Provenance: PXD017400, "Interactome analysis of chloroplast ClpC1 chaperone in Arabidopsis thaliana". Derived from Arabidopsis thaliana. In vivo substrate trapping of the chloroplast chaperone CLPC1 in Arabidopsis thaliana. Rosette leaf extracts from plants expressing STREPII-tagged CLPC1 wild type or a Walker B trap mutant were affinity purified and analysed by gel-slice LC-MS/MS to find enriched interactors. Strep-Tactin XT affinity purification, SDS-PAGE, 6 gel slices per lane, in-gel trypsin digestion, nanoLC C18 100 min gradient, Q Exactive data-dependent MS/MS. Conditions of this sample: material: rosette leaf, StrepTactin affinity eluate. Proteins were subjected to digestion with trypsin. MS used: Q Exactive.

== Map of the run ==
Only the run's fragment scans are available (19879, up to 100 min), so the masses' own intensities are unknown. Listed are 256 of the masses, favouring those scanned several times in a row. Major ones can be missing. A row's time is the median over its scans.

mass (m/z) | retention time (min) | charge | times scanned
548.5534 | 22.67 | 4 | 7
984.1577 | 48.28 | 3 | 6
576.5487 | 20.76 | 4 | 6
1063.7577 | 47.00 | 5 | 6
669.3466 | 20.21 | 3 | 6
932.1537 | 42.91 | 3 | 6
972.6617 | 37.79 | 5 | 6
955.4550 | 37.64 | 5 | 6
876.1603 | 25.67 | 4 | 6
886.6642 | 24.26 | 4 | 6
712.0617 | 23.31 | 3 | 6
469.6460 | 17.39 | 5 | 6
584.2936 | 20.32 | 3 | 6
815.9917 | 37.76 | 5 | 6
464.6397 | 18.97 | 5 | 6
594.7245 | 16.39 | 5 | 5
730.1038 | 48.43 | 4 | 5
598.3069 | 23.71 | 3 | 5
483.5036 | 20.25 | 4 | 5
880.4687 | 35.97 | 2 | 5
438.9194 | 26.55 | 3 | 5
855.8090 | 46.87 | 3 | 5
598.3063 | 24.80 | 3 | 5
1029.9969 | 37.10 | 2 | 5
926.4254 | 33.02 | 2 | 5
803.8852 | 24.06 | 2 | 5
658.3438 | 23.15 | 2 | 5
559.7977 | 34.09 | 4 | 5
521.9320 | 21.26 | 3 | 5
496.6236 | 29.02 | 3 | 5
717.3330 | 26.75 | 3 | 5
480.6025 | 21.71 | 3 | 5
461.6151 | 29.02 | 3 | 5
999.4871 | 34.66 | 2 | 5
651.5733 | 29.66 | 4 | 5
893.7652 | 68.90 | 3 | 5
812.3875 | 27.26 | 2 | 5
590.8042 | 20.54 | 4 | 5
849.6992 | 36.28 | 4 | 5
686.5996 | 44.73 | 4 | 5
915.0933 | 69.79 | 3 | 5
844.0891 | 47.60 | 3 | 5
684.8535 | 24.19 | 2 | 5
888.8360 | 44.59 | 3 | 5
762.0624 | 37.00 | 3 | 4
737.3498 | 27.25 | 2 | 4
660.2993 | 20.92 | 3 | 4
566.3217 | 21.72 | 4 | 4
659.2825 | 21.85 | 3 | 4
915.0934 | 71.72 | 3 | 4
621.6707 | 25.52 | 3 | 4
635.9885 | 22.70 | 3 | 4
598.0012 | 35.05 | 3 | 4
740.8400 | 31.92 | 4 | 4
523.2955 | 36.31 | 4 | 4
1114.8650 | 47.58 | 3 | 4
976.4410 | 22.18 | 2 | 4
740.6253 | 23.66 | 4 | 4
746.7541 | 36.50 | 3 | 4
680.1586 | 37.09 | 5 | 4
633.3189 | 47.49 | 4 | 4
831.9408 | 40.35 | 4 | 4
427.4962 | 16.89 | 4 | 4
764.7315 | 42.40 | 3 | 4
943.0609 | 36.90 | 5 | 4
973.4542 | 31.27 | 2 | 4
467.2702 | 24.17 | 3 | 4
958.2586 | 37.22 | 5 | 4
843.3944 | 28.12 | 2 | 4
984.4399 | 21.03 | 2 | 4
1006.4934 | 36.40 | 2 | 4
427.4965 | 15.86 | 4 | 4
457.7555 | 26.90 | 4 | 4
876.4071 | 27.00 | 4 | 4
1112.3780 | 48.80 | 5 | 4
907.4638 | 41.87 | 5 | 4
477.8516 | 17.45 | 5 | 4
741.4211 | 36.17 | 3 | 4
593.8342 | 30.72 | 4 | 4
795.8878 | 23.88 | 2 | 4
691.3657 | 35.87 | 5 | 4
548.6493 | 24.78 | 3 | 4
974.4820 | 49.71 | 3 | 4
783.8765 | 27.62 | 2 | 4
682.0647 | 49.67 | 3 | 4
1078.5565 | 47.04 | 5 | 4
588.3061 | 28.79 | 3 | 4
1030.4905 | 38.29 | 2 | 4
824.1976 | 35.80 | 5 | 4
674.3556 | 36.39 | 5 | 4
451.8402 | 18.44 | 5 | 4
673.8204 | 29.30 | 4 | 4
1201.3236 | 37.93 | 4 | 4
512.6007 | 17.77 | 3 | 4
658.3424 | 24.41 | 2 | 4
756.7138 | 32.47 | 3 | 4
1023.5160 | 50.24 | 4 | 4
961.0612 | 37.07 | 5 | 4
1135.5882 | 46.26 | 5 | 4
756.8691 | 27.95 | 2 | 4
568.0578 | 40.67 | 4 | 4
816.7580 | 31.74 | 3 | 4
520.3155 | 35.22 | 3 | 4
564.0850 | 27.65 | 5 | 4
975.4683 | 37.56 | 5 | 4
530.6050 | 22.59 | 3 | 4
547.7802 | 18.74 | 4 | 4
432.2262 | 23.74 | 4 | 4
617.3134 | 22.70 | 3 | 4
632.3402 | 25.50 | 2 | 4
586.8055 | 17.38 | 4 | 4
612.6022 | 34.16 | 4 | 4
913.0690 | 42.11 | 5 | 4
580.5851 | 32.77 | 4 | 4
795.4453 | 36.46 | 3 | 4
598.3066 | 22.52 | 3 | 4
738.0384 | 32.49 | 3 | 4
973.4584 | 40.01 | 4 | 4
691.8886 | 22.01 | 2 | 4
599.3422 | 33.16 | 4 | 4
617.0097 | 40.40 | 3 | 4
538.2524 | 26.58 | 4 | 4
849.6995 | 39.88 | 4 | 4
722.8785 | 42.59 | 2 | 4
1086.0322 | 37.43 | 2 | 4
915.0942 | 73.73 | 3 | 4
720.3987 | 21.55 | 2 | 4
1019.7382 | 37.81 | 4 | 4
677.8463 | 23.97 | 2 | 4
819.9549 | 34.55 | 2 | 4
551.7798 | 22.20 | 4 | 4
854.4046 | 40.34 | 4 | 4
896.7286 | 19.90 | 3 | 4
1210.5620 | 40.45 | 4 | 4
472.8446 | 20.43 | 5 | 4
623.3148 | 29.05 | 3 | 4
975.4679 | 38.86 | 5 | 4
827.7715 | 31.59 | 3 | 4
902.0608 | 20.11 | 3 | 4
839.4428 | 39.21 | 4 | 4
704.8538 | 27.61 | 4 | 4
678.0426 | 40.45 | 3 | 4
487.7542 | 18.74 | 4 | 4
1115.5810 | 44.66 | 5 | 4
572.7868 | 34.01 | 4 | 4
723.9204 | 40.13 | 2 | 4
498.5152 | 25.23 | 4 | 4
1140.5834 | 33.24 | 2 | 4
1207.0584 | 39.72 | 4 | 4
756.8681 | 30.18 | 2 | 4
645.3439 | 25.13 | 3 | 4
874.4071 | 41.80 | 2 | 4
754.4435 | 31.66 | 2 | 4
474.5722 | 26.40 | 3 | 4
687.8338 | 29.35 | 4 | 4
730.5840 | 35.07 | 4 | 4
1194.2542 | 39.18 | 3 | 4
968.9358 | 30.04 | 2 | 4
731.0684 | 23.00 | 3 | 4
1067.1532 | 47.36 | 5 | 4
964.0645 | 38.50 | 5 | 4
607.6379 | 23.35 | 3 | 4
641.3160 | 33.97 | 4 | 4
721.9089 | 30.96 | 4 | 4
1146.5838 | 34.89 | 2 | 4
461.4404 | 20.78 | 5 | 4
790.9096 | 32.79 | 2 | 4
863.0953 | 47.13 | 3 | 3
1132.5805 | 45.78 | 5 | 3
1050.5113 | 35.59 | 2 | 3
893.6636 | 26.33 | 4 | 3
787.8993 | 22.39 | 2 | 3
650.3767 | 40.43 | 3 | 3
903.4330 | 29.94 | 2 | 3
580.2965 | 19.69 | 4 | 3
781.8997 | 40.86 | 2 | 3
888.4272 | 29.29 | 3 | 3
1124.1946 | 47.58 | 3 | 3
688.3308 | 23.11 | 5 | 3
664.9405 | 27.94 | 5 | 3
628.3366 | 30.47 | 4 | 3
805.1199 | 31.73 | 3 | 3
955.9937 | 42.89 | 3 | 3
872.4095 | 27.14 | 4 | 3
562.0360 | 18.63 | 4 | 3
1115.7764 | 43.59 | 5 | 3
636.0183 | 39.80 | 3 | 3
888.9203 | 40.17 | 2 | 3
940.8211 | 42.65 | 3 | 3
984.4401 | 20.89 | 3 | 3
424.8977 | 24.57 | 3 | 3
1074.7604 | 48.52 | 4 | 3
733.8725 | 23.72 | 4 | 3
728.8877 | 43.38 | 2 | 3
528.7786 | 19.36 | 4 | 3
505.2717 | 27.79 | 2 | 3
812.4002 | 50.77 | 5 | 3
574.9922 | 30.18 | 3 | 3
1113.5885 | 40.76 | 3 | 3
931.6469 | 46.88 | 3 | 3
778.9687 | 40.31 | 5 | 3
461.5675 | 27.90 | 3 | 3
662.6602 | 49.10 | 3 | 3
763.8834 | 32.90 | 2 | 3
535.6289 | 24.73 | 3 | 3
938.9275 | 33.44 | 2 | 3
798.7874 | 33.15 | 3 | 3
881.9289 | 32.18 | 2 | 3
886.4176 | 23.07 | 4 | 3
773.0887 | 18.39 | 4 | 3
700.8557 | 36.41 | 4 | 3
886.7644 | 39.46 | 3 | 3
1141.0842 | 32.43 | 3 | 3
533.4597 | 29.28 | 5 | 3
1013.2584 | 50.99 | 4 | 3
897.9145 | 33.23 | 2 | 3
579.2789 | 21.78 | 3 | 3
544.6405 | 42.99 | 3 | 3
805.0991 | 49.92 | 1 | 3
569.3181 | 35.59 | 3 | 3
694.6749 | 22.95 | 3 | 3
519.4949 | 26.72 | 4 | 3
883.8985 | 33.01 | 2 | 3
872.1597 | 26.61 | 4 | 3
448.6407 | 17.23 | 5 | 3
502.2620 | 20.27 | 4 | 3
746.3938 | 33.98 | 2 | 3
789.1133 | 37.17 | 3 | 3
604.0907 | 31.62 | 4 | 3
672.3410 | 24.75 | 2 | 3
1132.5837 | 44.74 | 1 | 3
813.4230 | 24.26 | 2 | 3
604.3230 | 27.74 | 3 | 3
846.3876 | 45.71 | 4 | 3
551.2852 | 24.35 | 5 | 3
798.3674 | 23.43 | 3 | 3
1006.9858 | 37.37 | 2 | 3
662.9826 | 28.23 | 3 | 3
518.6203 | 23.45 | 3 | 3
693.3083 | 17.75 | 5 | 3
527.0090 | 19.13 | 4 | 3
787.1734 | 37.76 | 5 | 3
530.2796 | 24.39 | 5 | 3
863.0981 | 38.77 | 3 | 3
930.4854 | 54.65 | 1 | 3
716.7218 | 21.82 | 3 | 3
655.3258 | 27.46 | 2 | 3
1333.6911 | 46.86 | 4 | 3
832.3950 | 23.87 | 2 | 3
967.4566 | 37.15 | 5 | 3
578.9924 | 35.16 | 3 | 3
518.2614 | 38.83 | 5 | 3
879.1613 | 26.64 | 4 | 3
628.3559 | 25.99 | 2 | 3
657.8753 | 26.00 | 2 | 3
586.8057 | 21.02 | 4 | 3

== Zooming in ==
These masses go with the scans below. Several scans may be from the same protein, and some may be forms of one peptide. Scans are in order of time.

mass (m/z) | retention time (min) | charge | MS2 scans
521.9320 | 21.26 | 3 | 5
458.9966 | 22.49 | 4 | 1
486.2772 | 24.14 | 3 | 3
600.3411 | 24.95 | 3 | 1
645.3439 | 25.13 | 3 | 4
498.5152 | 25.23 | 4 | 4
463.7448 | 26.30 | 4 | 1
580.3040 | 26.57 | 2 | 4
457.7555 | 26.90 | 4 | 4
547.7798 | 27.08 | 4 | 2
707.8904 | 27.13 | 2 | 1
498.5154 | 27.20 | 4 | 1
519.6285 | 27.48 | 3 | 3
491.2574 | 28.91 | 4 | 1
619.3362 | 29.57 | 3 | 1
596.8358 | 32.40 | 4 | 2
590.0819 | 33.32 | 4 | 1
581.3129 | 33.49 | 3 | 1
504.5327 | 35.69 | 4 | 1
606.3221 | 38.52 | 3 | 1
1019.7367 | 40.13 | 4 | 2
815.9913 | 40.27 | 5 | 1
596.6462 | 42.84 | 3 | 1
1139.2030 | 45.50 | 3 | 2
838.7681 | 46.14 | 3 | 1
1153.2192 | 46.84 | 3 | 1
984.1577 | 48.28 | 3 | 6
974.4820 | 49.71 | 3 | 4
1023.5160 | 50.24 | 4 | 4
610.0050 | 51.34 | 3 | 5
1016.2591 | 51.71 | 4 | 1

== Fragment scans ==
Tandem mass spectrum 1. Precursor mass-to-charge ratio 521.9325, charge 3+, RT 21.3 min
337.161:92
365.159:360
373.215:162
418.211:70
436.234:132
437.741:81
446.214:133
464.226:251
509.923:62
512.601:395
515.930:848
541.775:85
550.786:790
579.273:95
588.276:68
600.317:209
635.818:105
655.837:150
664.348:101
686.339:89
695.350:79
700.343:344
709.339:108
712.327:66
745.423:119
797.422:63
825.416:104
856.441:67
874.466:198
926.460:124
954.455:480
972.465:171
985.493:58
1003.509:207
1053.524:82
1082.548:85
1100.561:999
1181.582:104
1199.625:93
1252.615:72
Fragment ions: 745.42 [y6] | 373.22 [y6(2+)] | 874.47 [y7 +E] | 437.74 [y7(2+)] | 1003.51 [y8 +E] | 1100.56 [y9 +P] | 550.79 [y9(2+)] | 1199.63 [y10 +V] | 600.32 [y10(2+)] | 664.35 [y11(2+) +Q] | 365.16 [b3 +[Formyl]-HAQ] | 464.23 [b4 +V] | 588.28 [b10(2+)] | 709.34 [b12(2+) +LE] | 985.49 [y8-H2O] | 1082.55 [y9-H2O] | 541.78 [y9-H2O(2+)] | 655.84 [y11-NH3(2+)] | 446.21 [b4-H2O] | 579.27 [b10-H2O(2+)] | 635.82 [b11-H2O(2+)] | 700.34 [b12-H2O(2+)] | 337.16 [a3] | 436.23 [a4] | 515.93 [p-H2O(3+)] | 712.33 [int(PEEARE)]
First choice: [Formyl]-HAQVPEEARELEK (prob. 90%)

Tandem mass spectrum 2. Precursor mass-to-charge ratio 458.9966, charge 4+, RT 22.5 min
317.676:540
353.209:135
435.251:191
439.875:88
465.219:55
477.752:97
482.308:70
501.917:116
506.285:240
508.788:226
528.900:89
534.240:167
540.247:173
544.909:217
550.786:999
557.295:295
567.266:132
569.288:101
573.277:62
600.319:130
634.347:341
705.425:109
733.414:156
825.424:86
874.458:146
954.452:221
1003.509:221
Fragment ions: 1003.51 [y8] | 550.79 [y9(2+) +P] | 600.32 [y10(2+) +V] | 435.25 [b3 +[Formyl]-LRH] | 506.29 [b4 +A] | 634.35 [b5 +Q] | 317.68 [b5(2+)] | 733.41 [b6 +V]
First choice: [Formyl]-LRHAQVPEEARELEK (prob. 40%)

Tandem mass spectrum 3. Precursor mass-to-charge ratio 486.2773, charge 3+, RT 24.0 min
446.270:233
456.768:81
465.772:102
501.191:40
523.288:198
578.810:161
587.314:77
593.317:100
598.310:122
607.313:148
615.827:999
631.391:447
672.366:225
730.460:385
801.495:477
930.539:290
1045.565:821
Fragment ions: 446.27 [y4] | 631.39 [y5 +K[Carbamidomethyl]] | 730.46 [y6 +V] | 801.50 [y7 +A] | 930.54 [y8 +E] | 465.77 [y8(2+)] | 1045.57 [y9 +D] | 523.29 [y9(2+)] | 587.31 [y10(2+) +Q] | 615.83 [y11(2+) +G] | 672.37 [y12(2+) +I] | 456.77 [y8-H2O(2+)] | 607.31 [y11-NH3(2+)]
First choice: IIGQDEAVK[Carbamidomethyl]AISR (prob. 90%)

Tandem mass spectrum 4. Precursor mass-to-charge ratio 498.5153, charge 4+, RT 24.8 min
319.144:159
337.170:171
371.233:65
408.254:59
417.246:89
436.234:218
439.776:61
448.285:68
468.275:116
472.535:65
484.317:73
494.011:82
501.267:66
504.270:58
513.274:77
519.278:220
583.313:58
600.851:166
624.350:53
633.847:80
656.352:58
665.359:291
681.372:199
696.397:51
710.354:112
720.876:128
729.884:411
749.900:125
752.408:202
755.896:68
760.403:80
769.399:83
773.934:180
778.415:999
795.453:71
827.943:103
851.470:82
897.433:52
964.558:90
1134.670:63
Fragment ions: 417.25 [y3 +ELR] | 665.36 [y10(2+)] | 729.88 [y11(2+) +E] | 778.42 [y12(2+) +P] | 519.28 [y12(3+)] | 827.94 [y13(2+) +V] | 436.23 [b4] | 656.35 [y10-H2O(2+)] | 720.88 [y11-H2O(2+)] | 769.40 [y12-H2O(2+)] | 494.01 [p-H2O(4+)]
First choice: HAQVPEEARELEK[Carbamidomethyl]ELR (prob. 20%); alternatively HAQVPEEARE[Carbamidomethyl]LEKELR (prob. 5%); alternatively HAQVPEEARELE[Carbamidomethyl]KELR (prob. 5%)
The site of the modification is ambiguous.

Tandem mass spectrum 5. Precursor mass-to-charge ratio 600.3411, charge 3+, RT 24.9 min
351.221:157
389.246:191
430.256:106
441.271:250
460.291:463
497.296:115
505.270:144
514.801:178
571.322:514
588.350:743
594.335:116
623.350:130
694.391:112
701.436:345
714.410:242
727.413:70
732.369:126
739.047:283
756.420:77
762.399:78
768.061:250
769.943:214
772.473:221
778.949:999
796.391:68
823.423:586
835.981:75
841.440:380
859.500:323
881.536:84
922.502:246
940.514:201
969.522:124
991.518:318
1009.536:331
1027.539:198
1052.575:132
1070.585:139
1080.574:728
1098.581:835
Fragment ions: 389.25 [y3 +K[Carbamidomethyl]GK] | 460.29 [y4 +A] | 588.35 [y5 +Q] | 701.44 [y6 +I] | 351.22 [y6(2+)] | 772.47 [y7 +A] | 859.50 [y8 +S] | 430.26 [y8(2+)] | 714.41 [y13(2+)] | 778.95 [y14(2+) +E] | 841.44 [b7] | 940.51 [b8 +V] | 1027.54 [b9 +S] | 1098.58 [b10 +A] | 571.32 [y5-NH3] | 1070.59 [y10-NH3] | 769.94 [y14-H2O(2+)] | 623.35 [b5-H2O] | 694.39 [b6-H2O] | 823.42 [b7-H2O] | 922.50 [b8-H2O] | 1009.54 [b9-H2O] | 505.27 [b9-H2O(2+)] | 1080.57 [b10-H2O] | 594.34 [p-H2O(3+)]
First choice: EIELRAEVSAIQAK[Carbamidomethyl]GK (prob. 65%); alternatively EIELRAEVSAIQAKGK[Carbamidomethyl] (prob. 10%)
The site of the modification is ambiguous.

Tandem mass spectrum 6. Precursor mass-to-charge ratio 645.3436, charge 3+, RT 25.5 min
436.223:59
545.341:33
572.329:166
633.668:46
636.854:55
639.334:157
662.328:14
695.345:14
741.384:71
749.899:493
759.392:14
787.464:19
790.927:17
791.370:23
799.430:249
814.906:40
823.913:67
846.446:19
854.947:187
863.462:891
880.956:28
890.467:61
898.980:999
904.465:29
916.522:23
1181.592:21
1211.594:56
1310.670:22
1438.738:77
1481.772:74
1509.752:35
Fragment ions: 545.34 [y4] | 787.46 [y6 +LE] | 916.52 [y7 +E] | 572.33 [y9(2+) +AR] | 636.85 [y10(2+) +E] | 749.90 [y12(2+) +PE] | 799.43 [y13(2+) +V] | 863.46 [y14(2+) +Q] | 898.98 [y15(2+) +A] | 662.33 [b6] | 791.37 [b7 +E] | 695.35 [b12(2+)] | 759.39 [b13(2+) +K] | 823.91 [b14(2+) +E] | 1481.77 [y12-NH3] | 741.38 [y12-NH3(2+)] | 790.93 [y13-NH3(2+)] | 854.95 [y14-NH3(2+)] | 890.47 [y15-NH3(2+)] | 814.91 [b14-H2O(2+)] | 639.33 [p-H2O(3+)]
First choice: HAQVPEEARELEKELR (prob. 99%)

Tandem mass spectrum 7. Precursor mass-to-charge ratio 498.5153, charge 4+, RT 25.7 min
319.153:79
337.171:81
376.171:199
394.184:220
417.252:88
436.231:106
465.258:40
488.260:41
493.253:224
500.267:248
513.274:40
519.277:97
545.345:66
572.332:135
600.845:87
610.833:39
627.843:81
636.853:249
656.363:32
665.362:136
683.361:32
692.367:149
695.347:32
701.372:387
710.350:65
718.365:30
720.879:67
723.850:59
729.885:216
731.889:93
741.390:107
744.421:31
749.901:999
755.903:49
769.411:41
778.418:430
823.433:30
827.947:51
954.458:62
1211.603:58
Fragment ions: 417.25 [y3 +ELR] | 545.35 [y4 +K] | 572.33 [y9(2+)] | 636.85 [y10(2+) +E] | 701.37 [y11(2+) +E] | 749.90 [y12(2+) +P] | 500.27 [y12(3+)] | 394.18 [b3 +H[Carbamidomethyl]AQ] | 493.25 [b4 +V] | 723.85 [b12(2+)] | 656.36 [y5-H2O] | 627.84 [y10-H2O(2+)] | 692.37 [y11-H2O(2+)] | 741.39 [y12-NH3(2+)] | 376.17 [b3-H2O] | 465.26 [a4]
First choice: H[Carbamidomethyl]AQVPEEARELEKELR (prob. 15%); alternatively [Carbamidomethyl]-HAQVPEEARELEKELR (prob. 15%)
The site of the modification is ambiguous.

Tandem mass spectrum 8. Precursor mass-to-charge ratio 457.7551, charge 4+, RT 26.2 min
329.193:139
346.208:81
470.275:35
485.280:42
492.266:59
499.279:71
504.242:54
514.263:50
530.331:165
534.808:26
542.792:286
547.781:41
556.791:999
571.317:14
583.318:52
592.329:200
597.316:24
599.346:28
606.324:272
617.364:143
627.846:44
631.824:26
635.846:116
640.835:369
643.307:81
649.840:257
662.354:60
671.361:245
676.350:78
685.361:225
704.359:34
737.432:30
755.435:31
Fragment ions: 346.21 [y3 +QAK] | 530.33 [y5 +AI] | 617.36 [y6 +S] | 514.26 [b4] | 643.31 [b5 +E] | 492.27 [b8(2+) +LRA] | 556.79 [b9(2+) +E] | 606.32 [b10(2+) +V] | 649.84 [b11(2+) +S] | 685.36 [b12(2+) +A] | 547.78 [b9-H2O(2+)] | 597.32 [b10-H2O(2+)] | 640.84 [b11-H2O(2+)] | 676.35 [b12-H2O(2+)] | 470.28 [int(ELRA)]
First choice: DREIELRAEVSAIQAK (prob. 99%)

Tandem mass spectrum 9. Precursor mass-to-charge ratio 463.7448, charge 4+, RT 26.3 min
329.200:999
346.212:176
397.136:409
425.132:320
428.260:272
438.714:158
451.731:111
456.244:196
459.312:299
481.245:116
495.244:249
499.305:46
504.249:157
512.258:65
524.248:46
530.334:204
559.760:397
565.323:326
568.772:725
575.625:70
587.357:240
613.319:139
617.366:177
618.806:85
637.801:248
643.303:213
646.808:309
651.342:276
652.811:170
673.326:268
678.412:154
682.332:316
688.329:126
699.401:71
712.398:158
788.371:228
Fragment ions: 346.21 [y3 +QAK] | 530.33 [y5 +AI] | 617.37 [y6 +S] | 504.25 [b8(2+)] | 568.77 [b9(2+) +E] | 699.40 [y7-NH3] | 495.24 [b8-H2O(2+)] | 652.81 [b11-H2O(2+)]
First choice: DREIELRAEVSAIQAK with an aluminium ion in place of three protons (+23.958 Da) (unlocalised) (prob. 40%)

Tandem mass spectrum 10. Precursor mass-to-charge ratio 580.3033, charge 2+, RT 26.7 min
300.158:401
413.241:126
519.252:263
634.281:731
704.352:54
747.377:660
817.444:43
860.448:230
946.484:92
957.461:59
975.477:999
Fragment ions: 519.25 [y5] | 634.28 [y6 +D] | 860.45 [y8 +LI] | 975.48 [y9 +D] | 300.16 [b3 +AID] | 413.24 [b4 +L] | 957.46 [y9-H2O]
First choice: AIDLIDEAGSR (prob. 99%)

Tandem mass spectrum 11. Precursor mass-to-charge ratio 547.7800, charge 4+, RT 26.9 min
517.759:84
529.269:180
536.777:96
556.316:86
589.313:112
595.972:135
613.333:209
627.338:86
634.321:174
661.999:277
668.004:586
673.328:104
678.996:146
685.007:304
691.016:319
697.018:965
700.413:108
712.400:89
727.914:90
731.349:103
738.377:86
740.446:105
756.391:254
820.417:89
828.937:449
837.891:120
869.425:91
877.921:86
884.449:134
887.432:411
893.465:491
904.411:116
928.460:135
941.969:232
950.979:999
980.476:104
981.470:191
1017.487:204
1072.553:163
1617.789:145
Fragment ions: 756.39 [y6] | 887.43 [y7 +M] | 1072.55 [y8 +K[Carbamidomethyl]] | 536.78 [y8(2+)] | 727.91 [y11(2+) +RLL] | 828.94 [y13(2+) +SD] | 893.47 [y14(2+) +E] | 950.98 [y15(2+) +D] | 634.32 [y15(3+)] | 668.00 [y16(3+) +T] | 697.02 [y17(3+) +S] | 738.38 [y6-H2O] | 869.43 [y7-H2O] | 941.97 [y15-H2O(2+)]
First choice: VSTDESDRLLK[Carbamidomethyl]MEETLHK (prob. 75%)

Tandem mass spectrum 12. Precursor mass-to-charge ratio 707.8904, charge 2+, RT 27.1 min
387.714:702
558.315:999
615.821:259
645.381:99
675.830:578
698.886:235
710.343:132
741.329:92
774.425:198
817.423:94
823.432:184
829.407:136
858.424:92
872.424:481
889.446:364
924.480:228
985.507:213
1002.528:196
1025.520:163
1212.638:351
Fragment ions: 645.38 [y6] | 774.43 [y7 +E] | 387.71 [y7(2+)] | 889.45 [y8 +D] | 1002.53 [y9 +I] | 558.32 [y10(2+) +L] | 615.82 [y11(2+) +D] | 872.42 [y8-NH3] | 985.51 [y9-NH3] | 1212.64 [y11-H2O] | 823.43 [b8-H2O] | 698.89 [p-H2O(2+)]
First choice: AIDLIDEAGSRVR (prob. 99%)

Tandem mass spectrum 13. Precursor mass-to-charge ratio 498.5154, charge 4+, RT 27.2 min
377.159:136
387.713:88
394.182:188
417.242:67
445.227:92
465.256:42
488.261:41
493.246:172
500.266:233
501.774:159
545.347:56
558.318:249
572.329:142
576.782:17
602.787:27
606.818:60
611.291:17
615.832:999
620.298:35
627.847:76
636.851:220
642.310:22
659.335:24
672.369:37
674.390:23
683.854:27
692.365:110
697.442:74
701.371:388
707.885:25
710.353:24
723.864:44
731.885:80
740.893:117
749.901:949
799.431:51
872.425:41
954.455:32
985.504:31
Fragment ions: 417.24 [y3 +ELR] | 545.35 [y4 +K] | 674.39 [y5 +E] | 572.33 [y9(2+)] | 636.85 [y10(2+) +E] | 701.37 [y11(2+) +E] | 749.90 [y12(2+) +P] | 500.27 [y12(3+)] | 799.43 [y13(2+) +V] | 394.18 [b3 +[Carbamidomethyl]-HAQ] | 493.25 [b4 +V] | 602.79 [b10(2+)] | 659.34 [b11(2+) +L] | 723.86 [b12(2+) +E] | 627.85 [y10-H2O(2+)] | 692.37 [y11-H2O(2+)] | 740.89 [y12-H2O(2+)] | 377.16 [b3-NH3] | 465.26 [a4]
First choice: [Carbamidomethyl]-HAQVPEEARELEKELR (prob. 50%); alternatively H[Carbamidomethyl]AQVPEEARELEKELR (prob. 20%)
The site of the modification is ambiguous.

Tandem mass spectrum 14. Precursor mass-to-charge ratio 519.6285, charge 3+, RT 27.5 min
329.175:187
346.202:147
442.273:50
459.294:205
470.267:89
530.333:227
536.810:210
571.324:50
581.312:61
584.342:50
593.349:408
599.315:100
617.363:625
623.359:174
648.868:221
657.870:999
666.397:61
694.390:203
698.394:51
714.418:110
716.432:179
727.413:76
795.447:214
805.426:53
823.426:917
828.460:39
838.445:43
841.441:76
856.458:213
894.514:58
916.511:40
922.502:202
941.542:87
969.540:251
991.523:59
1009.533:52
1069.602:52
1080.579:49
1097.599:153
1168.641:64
Fragment ions: 459.29 [y4] | 530.33 [y5 +A] | 617.36 [y6 +S] | 716.43 [y7 +V] | 916.51 [y9 +AE] | 536.81 [y10(2+) +R] | 593.35 [y11(2+) +L] | 657.87 [y12(2+) +E] | 714.42 [y13(2+) +I] | 841.44 [b7] | 442.27 [y4-NH3] | 828.46 [y8-NH3] | 584.34 [y11-H2O(2+)] | 648.87 [y12-H2O(2+)] | 623.36 [b5-H2O] | 694.39 [b6-H2O] | 823.43 [b7-H2O] | 922.50 [b8-H2O] | 1009.53 [b9-H2O] | 1080.58 [b10-H2O]
First choice: EIELRAEVSAIQAK (prob. 99%)

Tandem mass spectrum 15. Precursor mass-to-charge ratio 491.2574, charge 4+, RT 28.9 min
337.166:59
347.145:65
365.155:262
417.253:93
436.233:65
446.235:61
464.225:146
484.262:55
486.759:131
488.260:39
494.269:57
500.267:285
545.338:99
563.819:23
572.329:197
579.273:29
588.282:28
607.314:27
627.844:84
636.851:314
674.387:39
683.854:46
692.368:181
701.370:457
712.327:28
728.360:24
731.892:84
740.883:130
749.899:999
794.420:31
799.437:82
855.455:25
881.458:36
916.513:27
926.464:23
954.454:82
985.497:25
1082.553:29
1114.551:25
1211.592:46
Compared with scan 6, the neutral mass is about 27.99 Da heavier. Recurring here: that scan's y4, y7, y9(2+), y10(2+), y12(2+) and y13(2+).
Fragment ions: 417.25 [y3 +ELR] | 545.34 [y4 +K] | 674.39 [y5 +E] | 916.51 [y7 +EL] | 572.33 [y9(2+) +AR] | 636.85 [y10(2+) +E] | 701.37 [y11(2+) +E] | 749.90 [y12(2+) +P] | 500.27 [y12(3+)] | 799.44 [y13(2+) +V] | 365.16 [b3 +[Formyl]-HAQ] | 464.23 [b4 +V] | 588.28 [b10(2+)] | 563.82 [y9-NH3(2+)] | 627.84 [y10-H2O(2+)] | 692.37 [y11-H2O(2+)] | 740.88 [y12-H2O(2+)] | 347.15 [b3-H2O] | 579.27 [b10-H2O(2+)] | 337.17 [a3] | 436.23 [a4] | 486.76 [p-H2O(4+)] | 712.33 [int(PEEARE)]
First choice: [Formyl]-HAQVPEEARELEKELR (prob. 85%)

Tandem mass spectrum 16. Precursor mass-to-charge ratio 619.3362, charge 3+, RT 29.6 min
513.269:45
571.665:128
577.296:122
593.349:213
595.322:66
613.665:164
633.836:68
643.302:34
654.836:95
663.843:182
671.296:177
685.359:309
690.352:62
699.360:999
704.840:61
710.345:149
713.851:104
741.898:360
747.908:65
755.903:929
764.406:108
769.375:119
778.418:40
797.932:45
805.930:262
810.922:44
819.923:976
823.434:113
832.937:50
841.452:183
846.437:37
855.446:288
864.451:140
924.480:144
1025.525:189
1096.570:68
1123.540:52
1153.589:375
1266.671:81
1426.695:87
Fragment ions: no ion series assigned
First choice: unidentified

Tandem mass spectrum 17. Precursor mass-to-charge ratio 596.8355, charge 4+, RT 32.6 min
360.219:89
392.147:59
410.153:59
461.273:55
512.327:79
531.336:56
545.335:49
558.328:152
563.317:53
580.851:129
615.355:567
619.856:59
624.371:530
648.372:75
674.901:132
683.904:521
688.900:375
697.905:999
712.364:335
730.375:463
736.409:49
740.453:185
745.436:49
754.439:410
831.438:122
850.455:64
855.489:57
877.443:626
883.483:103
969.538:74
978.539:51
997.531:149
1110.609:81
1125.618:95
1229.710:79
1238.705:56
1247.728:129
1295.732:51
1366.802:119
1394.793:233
Fragment ions: 360.22 [y4] | 461.27 [y5 +T] | 558.33 [y6 +P] | 615.36 [y7 +G] | 730.38 [y8 +S[Formyl]] | 877.44 [y9 +F] | 831.44 [y16(2+)] | 512.33 [b5] | 545.34 [b10(2+)] | 580.85 [b11(2+) +A] | 1247.73 [b12 +S] | 624.37 [b12(2+)] | 1394.79 [b13 +F] | 697.91 [b13(2+)] | 754.44 [b14(2+) +I] | 712.36 [y8-H2O] | 1229.71 [b12-H2O] | 688.90 [b13-H2O(2+)] | 745.44 [b14-H2O(2+)] | 1110.61 [b22-H2O(2+)] | 1366.80 [a13]
First choice: VGLKNPNRPIASFIFS[Formyl]GPTGVGK (prob. 90%)

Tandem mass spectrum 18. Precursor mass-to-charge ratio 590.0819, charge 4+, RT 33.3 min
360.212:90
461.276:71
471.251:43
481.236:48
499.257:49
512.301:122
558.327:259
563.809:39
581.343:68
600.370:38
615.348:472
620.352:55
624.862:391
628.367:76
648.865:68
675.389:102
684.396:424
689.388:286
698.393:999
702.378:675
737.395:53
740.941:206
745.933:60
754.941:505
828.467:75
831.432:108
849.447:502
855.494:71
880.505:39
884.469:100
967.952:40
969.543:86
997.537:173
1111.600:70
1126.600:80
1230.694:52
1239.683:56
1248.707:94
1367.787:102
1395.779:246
Fragment ions: 461.28 [y5] | 558.33 [y6 +P] | 615.35 [y7 +G] | 702.38 [y8 +S] | 849.45 [y9 +F] | 880.51 [b8] | 581.34 [b11(2+) +PIA] | 1248.71 [b12 +S] | 624.86 [b12(2+)] | 1395.78 [b13 +F] | 698.39 [b13(2+)] | 754.94 [b14(2+) +I] | 828.47 [b15(2+) +F] | 831.43 [y9-H2O] | 1230.69 [b12-H2O] | 689.39 [b13-H2O(2+)] | 745.93 [b14-H2O(2+)] | 1367.79 [a13]
First choice: VGLKNPN[Deamidated]RPIASFIFSGPTGVGK (prob. 45%); alternatively VGLKN[Deamidated]PNRPIASFIFSGPTGVGK (prob. 40%)
The site of the modification is ambiguous.

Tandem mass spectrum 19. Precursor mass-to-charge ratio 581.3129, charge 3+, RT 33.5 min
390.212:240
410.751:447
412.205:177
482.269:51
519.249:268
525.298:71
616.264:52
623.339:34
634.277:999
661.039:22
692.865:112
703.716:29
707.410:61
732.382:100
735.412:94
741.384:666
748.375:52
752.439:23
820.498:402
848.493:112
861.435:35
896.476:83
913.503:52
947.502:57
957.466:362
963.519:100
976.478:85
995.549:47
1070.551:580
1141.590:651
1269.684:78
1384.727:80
Against scan 10, this peptide measures about 582.32 Da heavier. Shared peaks include scan 10's y5 and y6. Shifted by that mass: scan 10's b4 to 995.55 (b9 here).
Fragment ions: 390.21 [y4] | 519.25 [y5 +E] | 634.28 [y6 +D] | 957.47 [y9 +D[Dehydrated]LI] | 1070.55 [y10 +I] | 1141.59 [y11 +A] | 1269.68 [y12 +K] | 1384.73 [y13 +D] | 692.87 [y13(2+)] | 741.38 [y14(2+) +P] | 995.55 [b9] | 616.26 [y6-H2O] | 732.38 [b14-NH3(2+)]
First choice: FLPDKAID[Dehydrated]LIDEAGSR (prob. 85%)

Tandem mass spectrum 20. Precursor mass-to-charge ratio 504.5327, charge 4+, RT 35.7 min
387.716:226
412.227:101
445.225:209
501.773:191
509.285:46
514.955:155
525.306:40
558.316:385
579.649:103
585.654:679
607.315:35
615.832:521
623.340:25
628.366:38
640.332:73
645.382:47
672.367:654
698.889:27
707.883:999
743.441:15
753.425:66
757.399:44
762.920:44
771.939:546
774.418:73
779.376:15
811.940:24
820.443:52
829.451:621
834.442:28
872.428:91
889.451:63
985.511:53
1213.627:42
Relative to scan 12, the neutral mass is about 600.34 Da heavier. The peaks in common include that scan's y6, y7, y7(2+), y8, y10(2+) and y11(2+).
Fragment ions: 645.38 [y6] | 774.42 [y7 +E] | 387.72 [y7(2+)] | 889.45 [y8 +D] | 445.23 [y8(2+)] | 501.77 [y9(2+) +I] | 558.32 [y10(2+) +L] | 615.83 [y11(2+) +D] | 707.88 [y13(2+) +AI] | 771.94 [y14(2+) +K] | 514.96 [y14(3+)] | 829.45 [y15(2+) +D] | 585.65 [y16(3+) +P] | 623.34 [y17(3+) +L] | 672.37 [b6] | 757.40 [y7-NH3] | 872.43 [y8-NH3] | 985.51 [y9-NH3] | 1213.63 [y11-NH3] | 607.32 [y11-NH3(2+)] | 698.89 [y13-H2O(2+)] | 762.92 [y14-H2O(2+)] | 820.44 [y15-H2O(2+)] | 525.31 [int(PDKAI)] | 640.33 [int(PDKAID)]
First choice: FLPDKAIDLIDEAGSRVR (prob. 99%)

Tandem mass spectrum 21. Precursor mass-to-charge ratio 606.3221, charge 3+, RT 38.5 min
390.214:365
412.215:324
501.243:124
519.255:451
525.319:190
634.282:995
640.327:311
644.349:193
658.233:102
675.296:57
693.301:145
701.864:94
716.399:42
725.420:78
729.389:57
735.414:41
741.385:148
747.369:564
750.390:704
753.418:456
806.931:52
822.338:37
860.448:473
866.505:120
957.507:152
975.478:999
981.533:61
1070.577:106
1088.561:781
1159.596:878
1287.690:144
Against scan 19, the neutral mass is about 75.03 Da heavier. Recurring here: that scan's y4, y5 and y6. Moved by the same mass: scan 19's b9 to 1070.58.
Fragment ions: 390.21 [y4] | 519.26 [y5 +E] | 634.28 [y6 +D] | 747.37 [y7 +I] | 860.45 [y8 +L] | 975.48 [y9 +D] | 1088.56 [y10 +I] | 1159.60 [y11 +A] | 1287.69 [y12 +K] | 644.35 [y12(2+)] | 701.86 [y13(2+) +D] | 750.39 [y14(2+) +P] | 806.93 [y15(2+) +L] | 729.39 [b6] | 957.51 [b8 +ID] | 1070.58 [b9 +L] | 501.24 [y5-H2O] | 741.39 [b13-NH3(2+)] | 640.33 [int(PDKAID)]
First choice: [Carbamidomethyl]-FLPDKAIDLIDEAGSR (prob. 85%)

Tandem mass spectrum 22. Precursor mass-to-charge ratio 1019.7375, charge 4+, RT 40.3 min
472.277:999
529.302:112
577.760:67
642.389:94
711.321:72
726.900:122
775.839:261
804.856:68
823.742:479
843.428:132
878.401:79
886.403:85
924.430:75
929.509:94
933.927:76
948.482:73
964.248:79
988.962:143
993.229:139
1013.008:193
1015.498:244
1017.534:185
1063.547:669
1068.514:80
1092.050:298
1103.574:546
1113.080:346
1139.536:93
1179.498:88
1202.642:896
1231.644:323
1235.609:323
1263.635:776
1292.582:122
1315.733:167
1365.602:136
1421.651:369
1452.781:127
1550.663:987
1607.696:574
Fragment ions: no ion series assigned
First choice: unassigned

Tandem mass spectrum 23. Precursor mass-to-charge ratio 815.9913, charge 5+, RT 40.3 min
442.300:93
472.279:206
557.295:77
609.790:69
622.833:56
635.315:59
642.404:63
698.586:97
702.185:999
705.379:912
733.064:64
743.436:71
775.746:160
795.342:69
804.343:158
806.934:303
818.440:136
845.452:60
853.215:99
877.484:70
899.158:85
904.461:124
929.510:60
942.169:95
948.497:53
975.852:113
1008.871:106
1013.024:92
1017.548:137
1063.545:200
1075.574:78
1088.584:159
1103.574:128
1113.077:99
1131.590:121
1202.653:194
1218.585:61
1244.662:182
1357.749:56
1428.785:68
Fragment ions: no ion series assigned
First choice: not identified

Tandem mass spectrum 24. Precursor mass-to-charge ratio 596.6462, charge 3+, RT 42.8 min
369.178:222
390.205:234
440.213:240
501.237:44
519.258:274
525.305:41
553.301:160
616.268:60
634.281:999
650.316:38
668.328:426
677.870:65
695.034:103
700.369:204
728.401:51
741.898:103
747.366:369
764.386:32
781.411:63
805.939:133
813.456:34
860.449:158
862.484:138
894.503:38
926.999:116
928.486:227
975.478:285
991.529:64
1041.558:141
Relative to scan 21, this peptide measures about 29.03 Da lighter. Shared peaks include that scan's y4, y5, y6, y7, y8 and y9. Moved by the same mass: scan 21's b6 to 700.37, b8 to 928.49, b9 to 1041.56.
Fragment ions: 390.21 [y4] | 519.26 [y5 +E] | 634.28 [y6 +D] | 747.37 [y7 +I] | 860.45 [y8 +L] | 975.48 [y9 +D] | 501.24 [b4] | 700.37 [b6 +KA] | 813.46 [b7 +I] | 928.49 [b8 +D] | 1041.56 [b9 +L] | 616.27 [y6-H2O] | 525.31 [int(PDKAI)]
First choice: [Formyl]-FLPDKAIDLIDEAGSR (prob. 85%)

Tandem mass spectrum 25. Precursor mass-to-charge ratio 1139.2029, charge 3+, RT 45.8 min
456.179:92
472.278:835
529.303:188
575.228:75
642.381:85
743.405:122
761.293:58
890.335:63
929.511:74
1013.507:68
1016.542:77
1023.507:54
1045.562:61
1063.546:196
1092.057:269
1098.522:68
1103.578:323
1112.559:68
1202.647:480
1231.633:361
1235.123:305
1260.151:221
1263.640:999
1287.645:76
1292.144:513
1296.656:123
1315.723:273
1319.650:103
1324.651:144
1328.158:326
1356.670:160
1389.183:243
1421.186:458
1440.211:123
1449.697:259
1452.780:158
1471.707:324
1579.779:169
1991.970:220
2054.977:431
Fragment ions: 472.28 [y4] | 642.38 [y6 +GI] | 929.51 [y8 +WT] | 1016.54 [y9 +S] | 1103.58 [y10 +S] | 1202.65 [y11 +V] | 1315.72 [y12 +I] | 1452.78 [y13 +H] | 1063.55 [y19(2+)] | 1235.12 [y22(2+) +PM[Oxidation]V] | 1263.64 [y23(2+) +G] | 1328.16 [y24(2+) +E] | 1421.19 [y26(2+) +GE] | 1471.71 [y27(2+) +T] | 575.23 [b5] | 761.29 [b7 +GE] | 890.34 [b8 +E] | 1231.63 [y23-CH4SO(2+)] | 1319.65 [y24-NH3(2+)] | 1389.18 [y26-CH4SO(2+)] | 456.18 [b4-H2O]
First choice: [Carbamidomethyl]-AESETGEEGPM[Oxidation]VTESDIQHIVSSWTGIPVEK (prob. 15%); alternatively AESE[Carbamidomethyl]TGEEGPM[Oxidation]VTESDIQHIVSSWTGIPVEK (prob. 10%); alternatively AE[Carbamidomethyl]SETGEEGPM[Oxidation]VTESDIQHIVSSWTGIPVEK (prob. 10%)
The site of the modification is ambiguous.

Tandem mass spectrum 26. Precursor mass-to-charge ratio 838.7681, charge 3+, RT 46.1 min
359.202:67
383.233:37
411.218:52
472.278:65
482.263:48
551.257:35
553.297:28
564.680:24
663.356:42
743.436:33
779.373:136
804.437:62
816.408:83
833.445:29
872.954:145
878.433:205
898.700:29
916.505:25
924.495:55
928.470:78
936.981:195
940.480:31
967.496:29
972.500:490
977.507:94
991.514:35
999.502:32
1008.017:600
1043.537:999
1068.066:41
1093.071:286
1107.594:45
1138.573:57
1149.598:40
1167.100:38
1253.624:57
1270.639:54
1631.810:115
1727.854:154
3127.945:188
Fragment ions: 472.28 [y4] | 977.51 [y8] | 1631.81 [y13] | 816.41 [y13(2+)] | 872.95 [y14(2+) +L] | 936.98 [y15(2+) +Q] | 972.50 [y16(2+) +A] | 1008.02 [y17(2+) +A] | 1043.54 [y18(2+) +A] | 1093.07 [y19(2+) +V] | 1727.85 [y14-NH3] | 928.47 [y15-NH3(2+)] | 999.50 [y17-NH3(2+)] | 482.26 [b5-H2O] | 553.30 [b6-H2O]
First choice: ESLVAAAQLSYQYISDRFLPDK (prob. 90%)

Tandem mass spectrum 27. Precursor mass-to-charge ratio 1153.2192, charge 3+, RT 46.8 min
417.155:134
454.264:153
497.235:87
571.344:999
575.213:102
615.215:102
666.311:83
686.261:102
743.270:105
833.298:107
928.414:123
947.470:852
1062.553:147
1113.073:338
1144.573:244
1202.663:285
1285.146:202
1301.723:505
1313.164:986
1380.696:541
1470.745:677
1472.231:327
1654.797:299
Fragment ions: 571.34 [y5] | 1202.66 [y11] | 1301.72 [y12 +V] | 1062.55 [y19(2+)] | 1113.07 [y20(2+) +T] | 1313.16 [y24(2+)] | 1470.75 [y27(2+) +GEE] | 417.16 [b4] | 686.26 [b7-H2O] | 454.26 [int(PVEK)]
First choice: AESETGEEGPM[Oxidation]VTESDIQHIVSSWTGIPVEKV (prob. 90%)

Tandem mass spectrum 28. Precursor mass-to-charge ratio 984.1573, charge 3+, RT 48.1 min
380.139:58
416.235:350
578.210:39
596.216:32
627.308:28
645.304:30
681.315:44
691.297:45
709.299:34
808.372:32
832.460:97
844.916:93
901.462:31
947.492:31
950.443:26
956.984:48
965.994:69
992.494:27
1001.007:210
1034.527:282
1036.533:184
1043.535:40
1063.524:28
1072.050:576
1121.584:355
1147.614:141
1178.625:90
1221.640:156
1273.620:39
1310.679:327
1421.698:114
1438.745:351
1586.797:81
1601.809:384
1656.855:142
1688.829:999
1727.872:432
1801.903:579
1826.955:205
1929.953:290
Fragment ions: 832.46 [y6] | 947.49 [y7 +D] | 1034.53 [y8 +S] | 1147.61 [y9 +I] | 1310.68 [y10 +Y] | 1438.75 [y11 +Q] | 1601.81 [y12 +Y] | 1688.83 [y13 +S] | 844.92 [y13(2+)] | 1801.90 [y14 +L] | 901.46 [y14(2+)] | 1929.95 [y15 +Q] | 1001.01 [y16(2+) +A] | 1036.53 [y17(2+) +A] | 1072.05 [y18(2+) +A] | 1121.58 [y19(2+) +V] | 1221.64 [y21(2+) +SL] | 380.14 [b3 +YTD] | 596.22 [b5 +ES] | 709.30 [b6 +L] | 808.37 [b7 +V] | 950.44 [b9 +AA] | 1421.70 [y11-NH3] | 956.98 [y15-NH3(2+)] | 992.49 [y16-NH3(2+)] | 1063.52 [y18-NH3(2+)] | 578.21 [b5-H2O] | 691.30 [b6-H2O]
First choice: YTDESLVAAAQLSYQYISDRFLPD[Carbamidomethyl]K (prob. 45%); alternatively YTDESLVAAAQLSYQYISDRFLPDK[Carbamidomethyl] (prob. 15%); alternatively YTDESLVAAAQLSYQYISD[Carbamidomethyl]RFLPDK (prob. 5%)
The site of the modification is ambiguous.

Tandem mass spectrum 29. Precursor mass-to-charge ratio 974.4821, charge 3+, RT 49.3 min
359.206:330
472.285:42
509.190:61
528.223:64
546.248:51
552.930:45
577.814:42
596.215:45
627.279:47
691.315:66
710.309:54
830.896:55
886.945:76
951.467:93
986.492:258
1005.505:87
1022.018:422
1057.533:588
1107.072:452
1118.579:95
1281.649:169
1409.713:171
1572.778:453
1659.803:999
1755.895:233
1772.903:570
Fragment ions: 472.29 [y4] | 1005.51 [y8] | 1118.58 [y9 +I] | 1281.65 [y10 +Y] | 1409.71 [y11 +Q] | 1572.78 [y12 +Y] | 1659.80 [y13 +S] | 1772.90 [y14 +L] | 886.95 [y14(2+)] | 986.49 [y16(2+) +AQ] | 1022.02 [y17(2+) +A] | 1057.53 [y18(2+) +A] | 1107.07 [y19(2+) +V] | 509.19 [b4] | 596.22 [b5 +S]
First choice: YTDESLVAAAQLSYQYIS[Formyl]DRFLPDK (prob. 80%)

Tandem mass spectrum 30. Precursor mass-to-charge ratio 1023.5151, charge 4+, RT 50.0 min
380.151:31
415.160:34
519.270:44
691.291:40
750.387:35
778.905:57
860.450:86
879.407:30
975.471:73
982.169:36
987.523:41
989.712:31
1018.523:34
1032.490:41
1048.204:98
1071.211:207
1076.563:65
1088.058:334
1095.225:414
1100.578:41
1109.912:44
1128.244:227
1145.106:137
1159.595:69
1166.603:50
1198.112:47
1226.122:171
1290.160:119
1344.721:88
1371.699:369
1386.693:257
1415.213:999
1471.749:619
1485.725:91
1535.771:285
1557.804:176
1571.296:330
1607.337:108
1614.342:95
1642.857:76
Fragment ions: 860.45 [y8] | 975.47 [y9 +D] | 1159.60 [y11 +AI] | 1344.72 [y12 +K[Carbamidomethyl]] | 778.91 [y14(2+) +PD] | 1088.06 [y19(2+)] | 1226.12 [y21(2+) +YI] | 1290.16 [y22(2+) +Q] | 1371.70 [y23(2+) +Y] | 1415.21 [y24(2+) +S] | 1471.75 [y25(2+) +L] | 1535.77 [y26(2+) +Q] | 1571.30 [y27(2+) +A] | 1095.23 [y29(3+) +AA] | 1128.24 [y30(3+) +V] | 380.15 [b3 +YTD] | 879.41 [b8] | 691.29 [b6-H2O]
First choice: YTDESLVAAAQLSYQYISDRFLPDK[Carbamidomethyl]AIDLIDEAGSR (prob. 35%)

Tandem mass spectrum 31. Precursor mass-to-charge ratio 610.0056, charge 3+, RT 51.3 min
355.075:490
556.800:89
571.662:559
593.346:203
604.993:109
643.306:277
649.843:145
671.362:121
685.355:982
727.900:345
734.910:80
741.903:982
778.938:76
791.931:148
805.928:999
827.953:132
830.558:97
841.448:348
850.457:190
Same neutral mass as scan 8, in a different charge state, but 25 min later. Shared peaks include that scan's b5, b11(2+) and b12(2+).
Fragment ions: 593.35 [y11(2+)] | 778.94 [y14(2+) +EIE] | 571.66 [y15(3+) +R] | 643.31 [b5] | 649.84 [b11(2+)] | 685.36 [b12(2+) +A] | 741.90 [b13(2+) +I] | 805.93 [b14(2+) +Q] | 841.45 [b15(2+) +A]
First choice: DREIELRAEVSAIQAK (prob. 90%)

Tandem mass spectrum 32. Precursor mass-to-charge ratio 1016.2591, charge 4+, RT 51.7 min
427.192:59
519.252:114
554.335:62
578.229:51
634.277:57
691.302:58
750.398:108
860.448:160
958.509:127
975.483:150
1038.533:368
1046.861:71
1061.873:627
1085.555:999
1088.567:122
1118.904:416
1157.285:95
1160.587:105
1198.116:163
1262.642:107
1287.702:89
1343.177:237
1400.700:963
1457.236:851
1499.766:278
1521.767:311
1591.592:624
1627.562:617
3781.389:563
Fragment ions: 519.25 [y5] | 634.28 [y6 +D] | 860.45 [y8 +LI] | 975.48 [y9 +D] | 1088.57 [y10 +I] | 1287.70 [y12 +KA] | 1499.77 [y14 +PD] | 750.40 [y14(2+)] | 958.51 [y17(2+) +RFL] | 1343.18 [y23(2+)] | 1400.70 [y24(2+) +S[Formyl]] | 1457.24 [y25(2+) +L] | 1061.87 [y28(3+) +AAQ] | 1085.56 [y29(3+) +A] | 1262.64 [b12] | 691.30 [b6-H2O]
First choice: YTDESLVAAAQLS[Formyl]YQYISDRFLPDKAIDLIDEAGSR (prob. 35%)

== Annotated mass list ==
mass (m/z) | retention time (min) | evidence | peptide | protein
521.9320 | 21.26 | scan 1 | [Formyl]-HAQVPEEARELEK | CLPC1
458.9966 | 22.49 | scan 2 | [Formyl]-LRHAQVPEEARELEK (only a guess) | CLPC1, if the peptide is right
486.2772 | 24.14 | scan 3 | IIGQDEAVK[Carbamidomethyl]AISR | CLPC1
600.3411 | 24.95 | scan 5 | EIELRAEVSAIQAK[Carbamidomethyl]GK (uncertain) | CLPC1, if the peptide is right
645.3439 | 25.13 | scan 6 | HAQVPEEARELEKELR | CLPC1
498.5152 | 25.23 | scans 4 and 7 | HAQVPEEARELEK[Carbamidomethyl]ELR (only a guess) | CLPC1, if the peptide is right
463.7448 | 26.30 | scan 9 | DREIELRAEVSAIQAK with an aluminium ion in place of three protons (+23.958 Da); the site is not settled (only a guess) | CLPC1, if the peptide is right
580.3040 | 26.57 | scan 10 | AIDLIDEAGSR | CLPC1 (or a close relative)
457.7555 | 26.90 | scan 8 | DREIELRAEVSAIQAK | CLPC1
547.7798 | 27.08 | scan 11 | VSTDESDRLLK[Carbamidomethyl]MEETLHK (uncertain) | CLPC1, if the peptide is right
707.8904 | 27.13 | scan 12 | AIDLIDEAGSRVR | CLPC1 (or a close relative)
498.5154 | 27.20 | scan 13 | [Carbamidomethyl]-HAQVPEEARELEKELR (only a guess) | CLPC1, if the peptide is right
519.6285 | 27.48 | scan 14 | EIELRAEVSAIQAK | CLPC1
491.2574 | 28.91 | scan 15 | [Formyl]-HAQVPEEARELEKELR | CLPC1
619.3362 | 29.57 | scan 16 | no label | -
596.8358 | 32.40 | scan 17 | VGLKNPNRPIASFIFS[Formyl]GPTGVGK | CLPC1 (or a close relative)
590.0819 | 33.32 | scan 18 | VGLKNPN[Deamidated]RPIASFIFSGPTGVGK (site uncertain) | CLPC1 (or a close relative)
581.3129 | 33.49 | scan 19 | FLPDKAID[Dehydrated]LIDEAGSR | CLPC1 (or a close relative)
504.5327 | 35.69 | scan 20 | FLPDKAIDLIDEAGSRVR | CLPC1 (or a close relative)
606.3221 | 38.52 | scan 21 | [Carbamidomethyl]-FLPDKAIDLIDEAGSR | CLPC1 (or a close relative)
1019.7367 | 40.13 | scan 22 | no label | -
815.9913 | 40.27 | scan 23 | no label | -
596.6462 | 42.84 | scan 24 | [Formyl]-FLPDKAIDLIDEAGSR | CLPC1 (or a close relative)
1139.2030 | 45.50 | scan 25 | [Carbamidomethyl]-AESETGEEGPM[Oxidation]VTESDIQHIVSSWTGIPVEK (only a guess) | CLPC1, if the peptide is right
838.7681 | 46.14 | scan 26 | ESLVAAAQLSYQYISDRFLPDK | CLPC1
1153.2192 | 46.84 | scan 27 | AESETGEEGPM[Oxidation]VTESDIQHIVSSWTGIPVEKV | CLPC1
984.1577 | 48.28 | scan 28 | YTDESLVAAAQLSYQYISDRFLPD[Carbamidomethyl]K (only a guess) | CLPC1, if the peptide is right
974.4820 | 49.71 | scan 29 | YTDESLVAAAQLSYQYIS[Formyl]DRFLPDK (uncertain) | CLPC1, if the peptide is right
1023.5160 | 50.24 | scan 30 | YTDESLVAAAQLSYQYISDRFLPDK[Carbamidomethyl]AIDLIDEAGSR (only a guess) | CLPC1, if the peptide is right
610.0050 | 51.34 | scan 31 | DREIELRAEVSAIQAK | CLPC1
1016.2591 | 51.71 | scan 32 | YTDESLVAAAQLS[Formyl]YQYISDRFLPDKAIDLIDEAGSR (only a guess) | CLPC1, if the peptide is right

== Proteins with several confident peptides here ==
- Scans 1, 3, 6, 8, 10, 12, 14, 15, 17, 18, 19, 20, 21, 24, 26, 27 and 31: 12 peptides of Chaperone protein ClpC1, chloroplastic (CLPC1, Q9FI56). These scans cover residues 463-497, 500-515, 538-553, 560-591, 610-622 and 629-651 of its 929 residues. 5 of the peptides could also come from a close relative. Scans 2, 4, 5, 7, 9, 11, 13, 25, 28, 29, 30 and 32 may belong here too.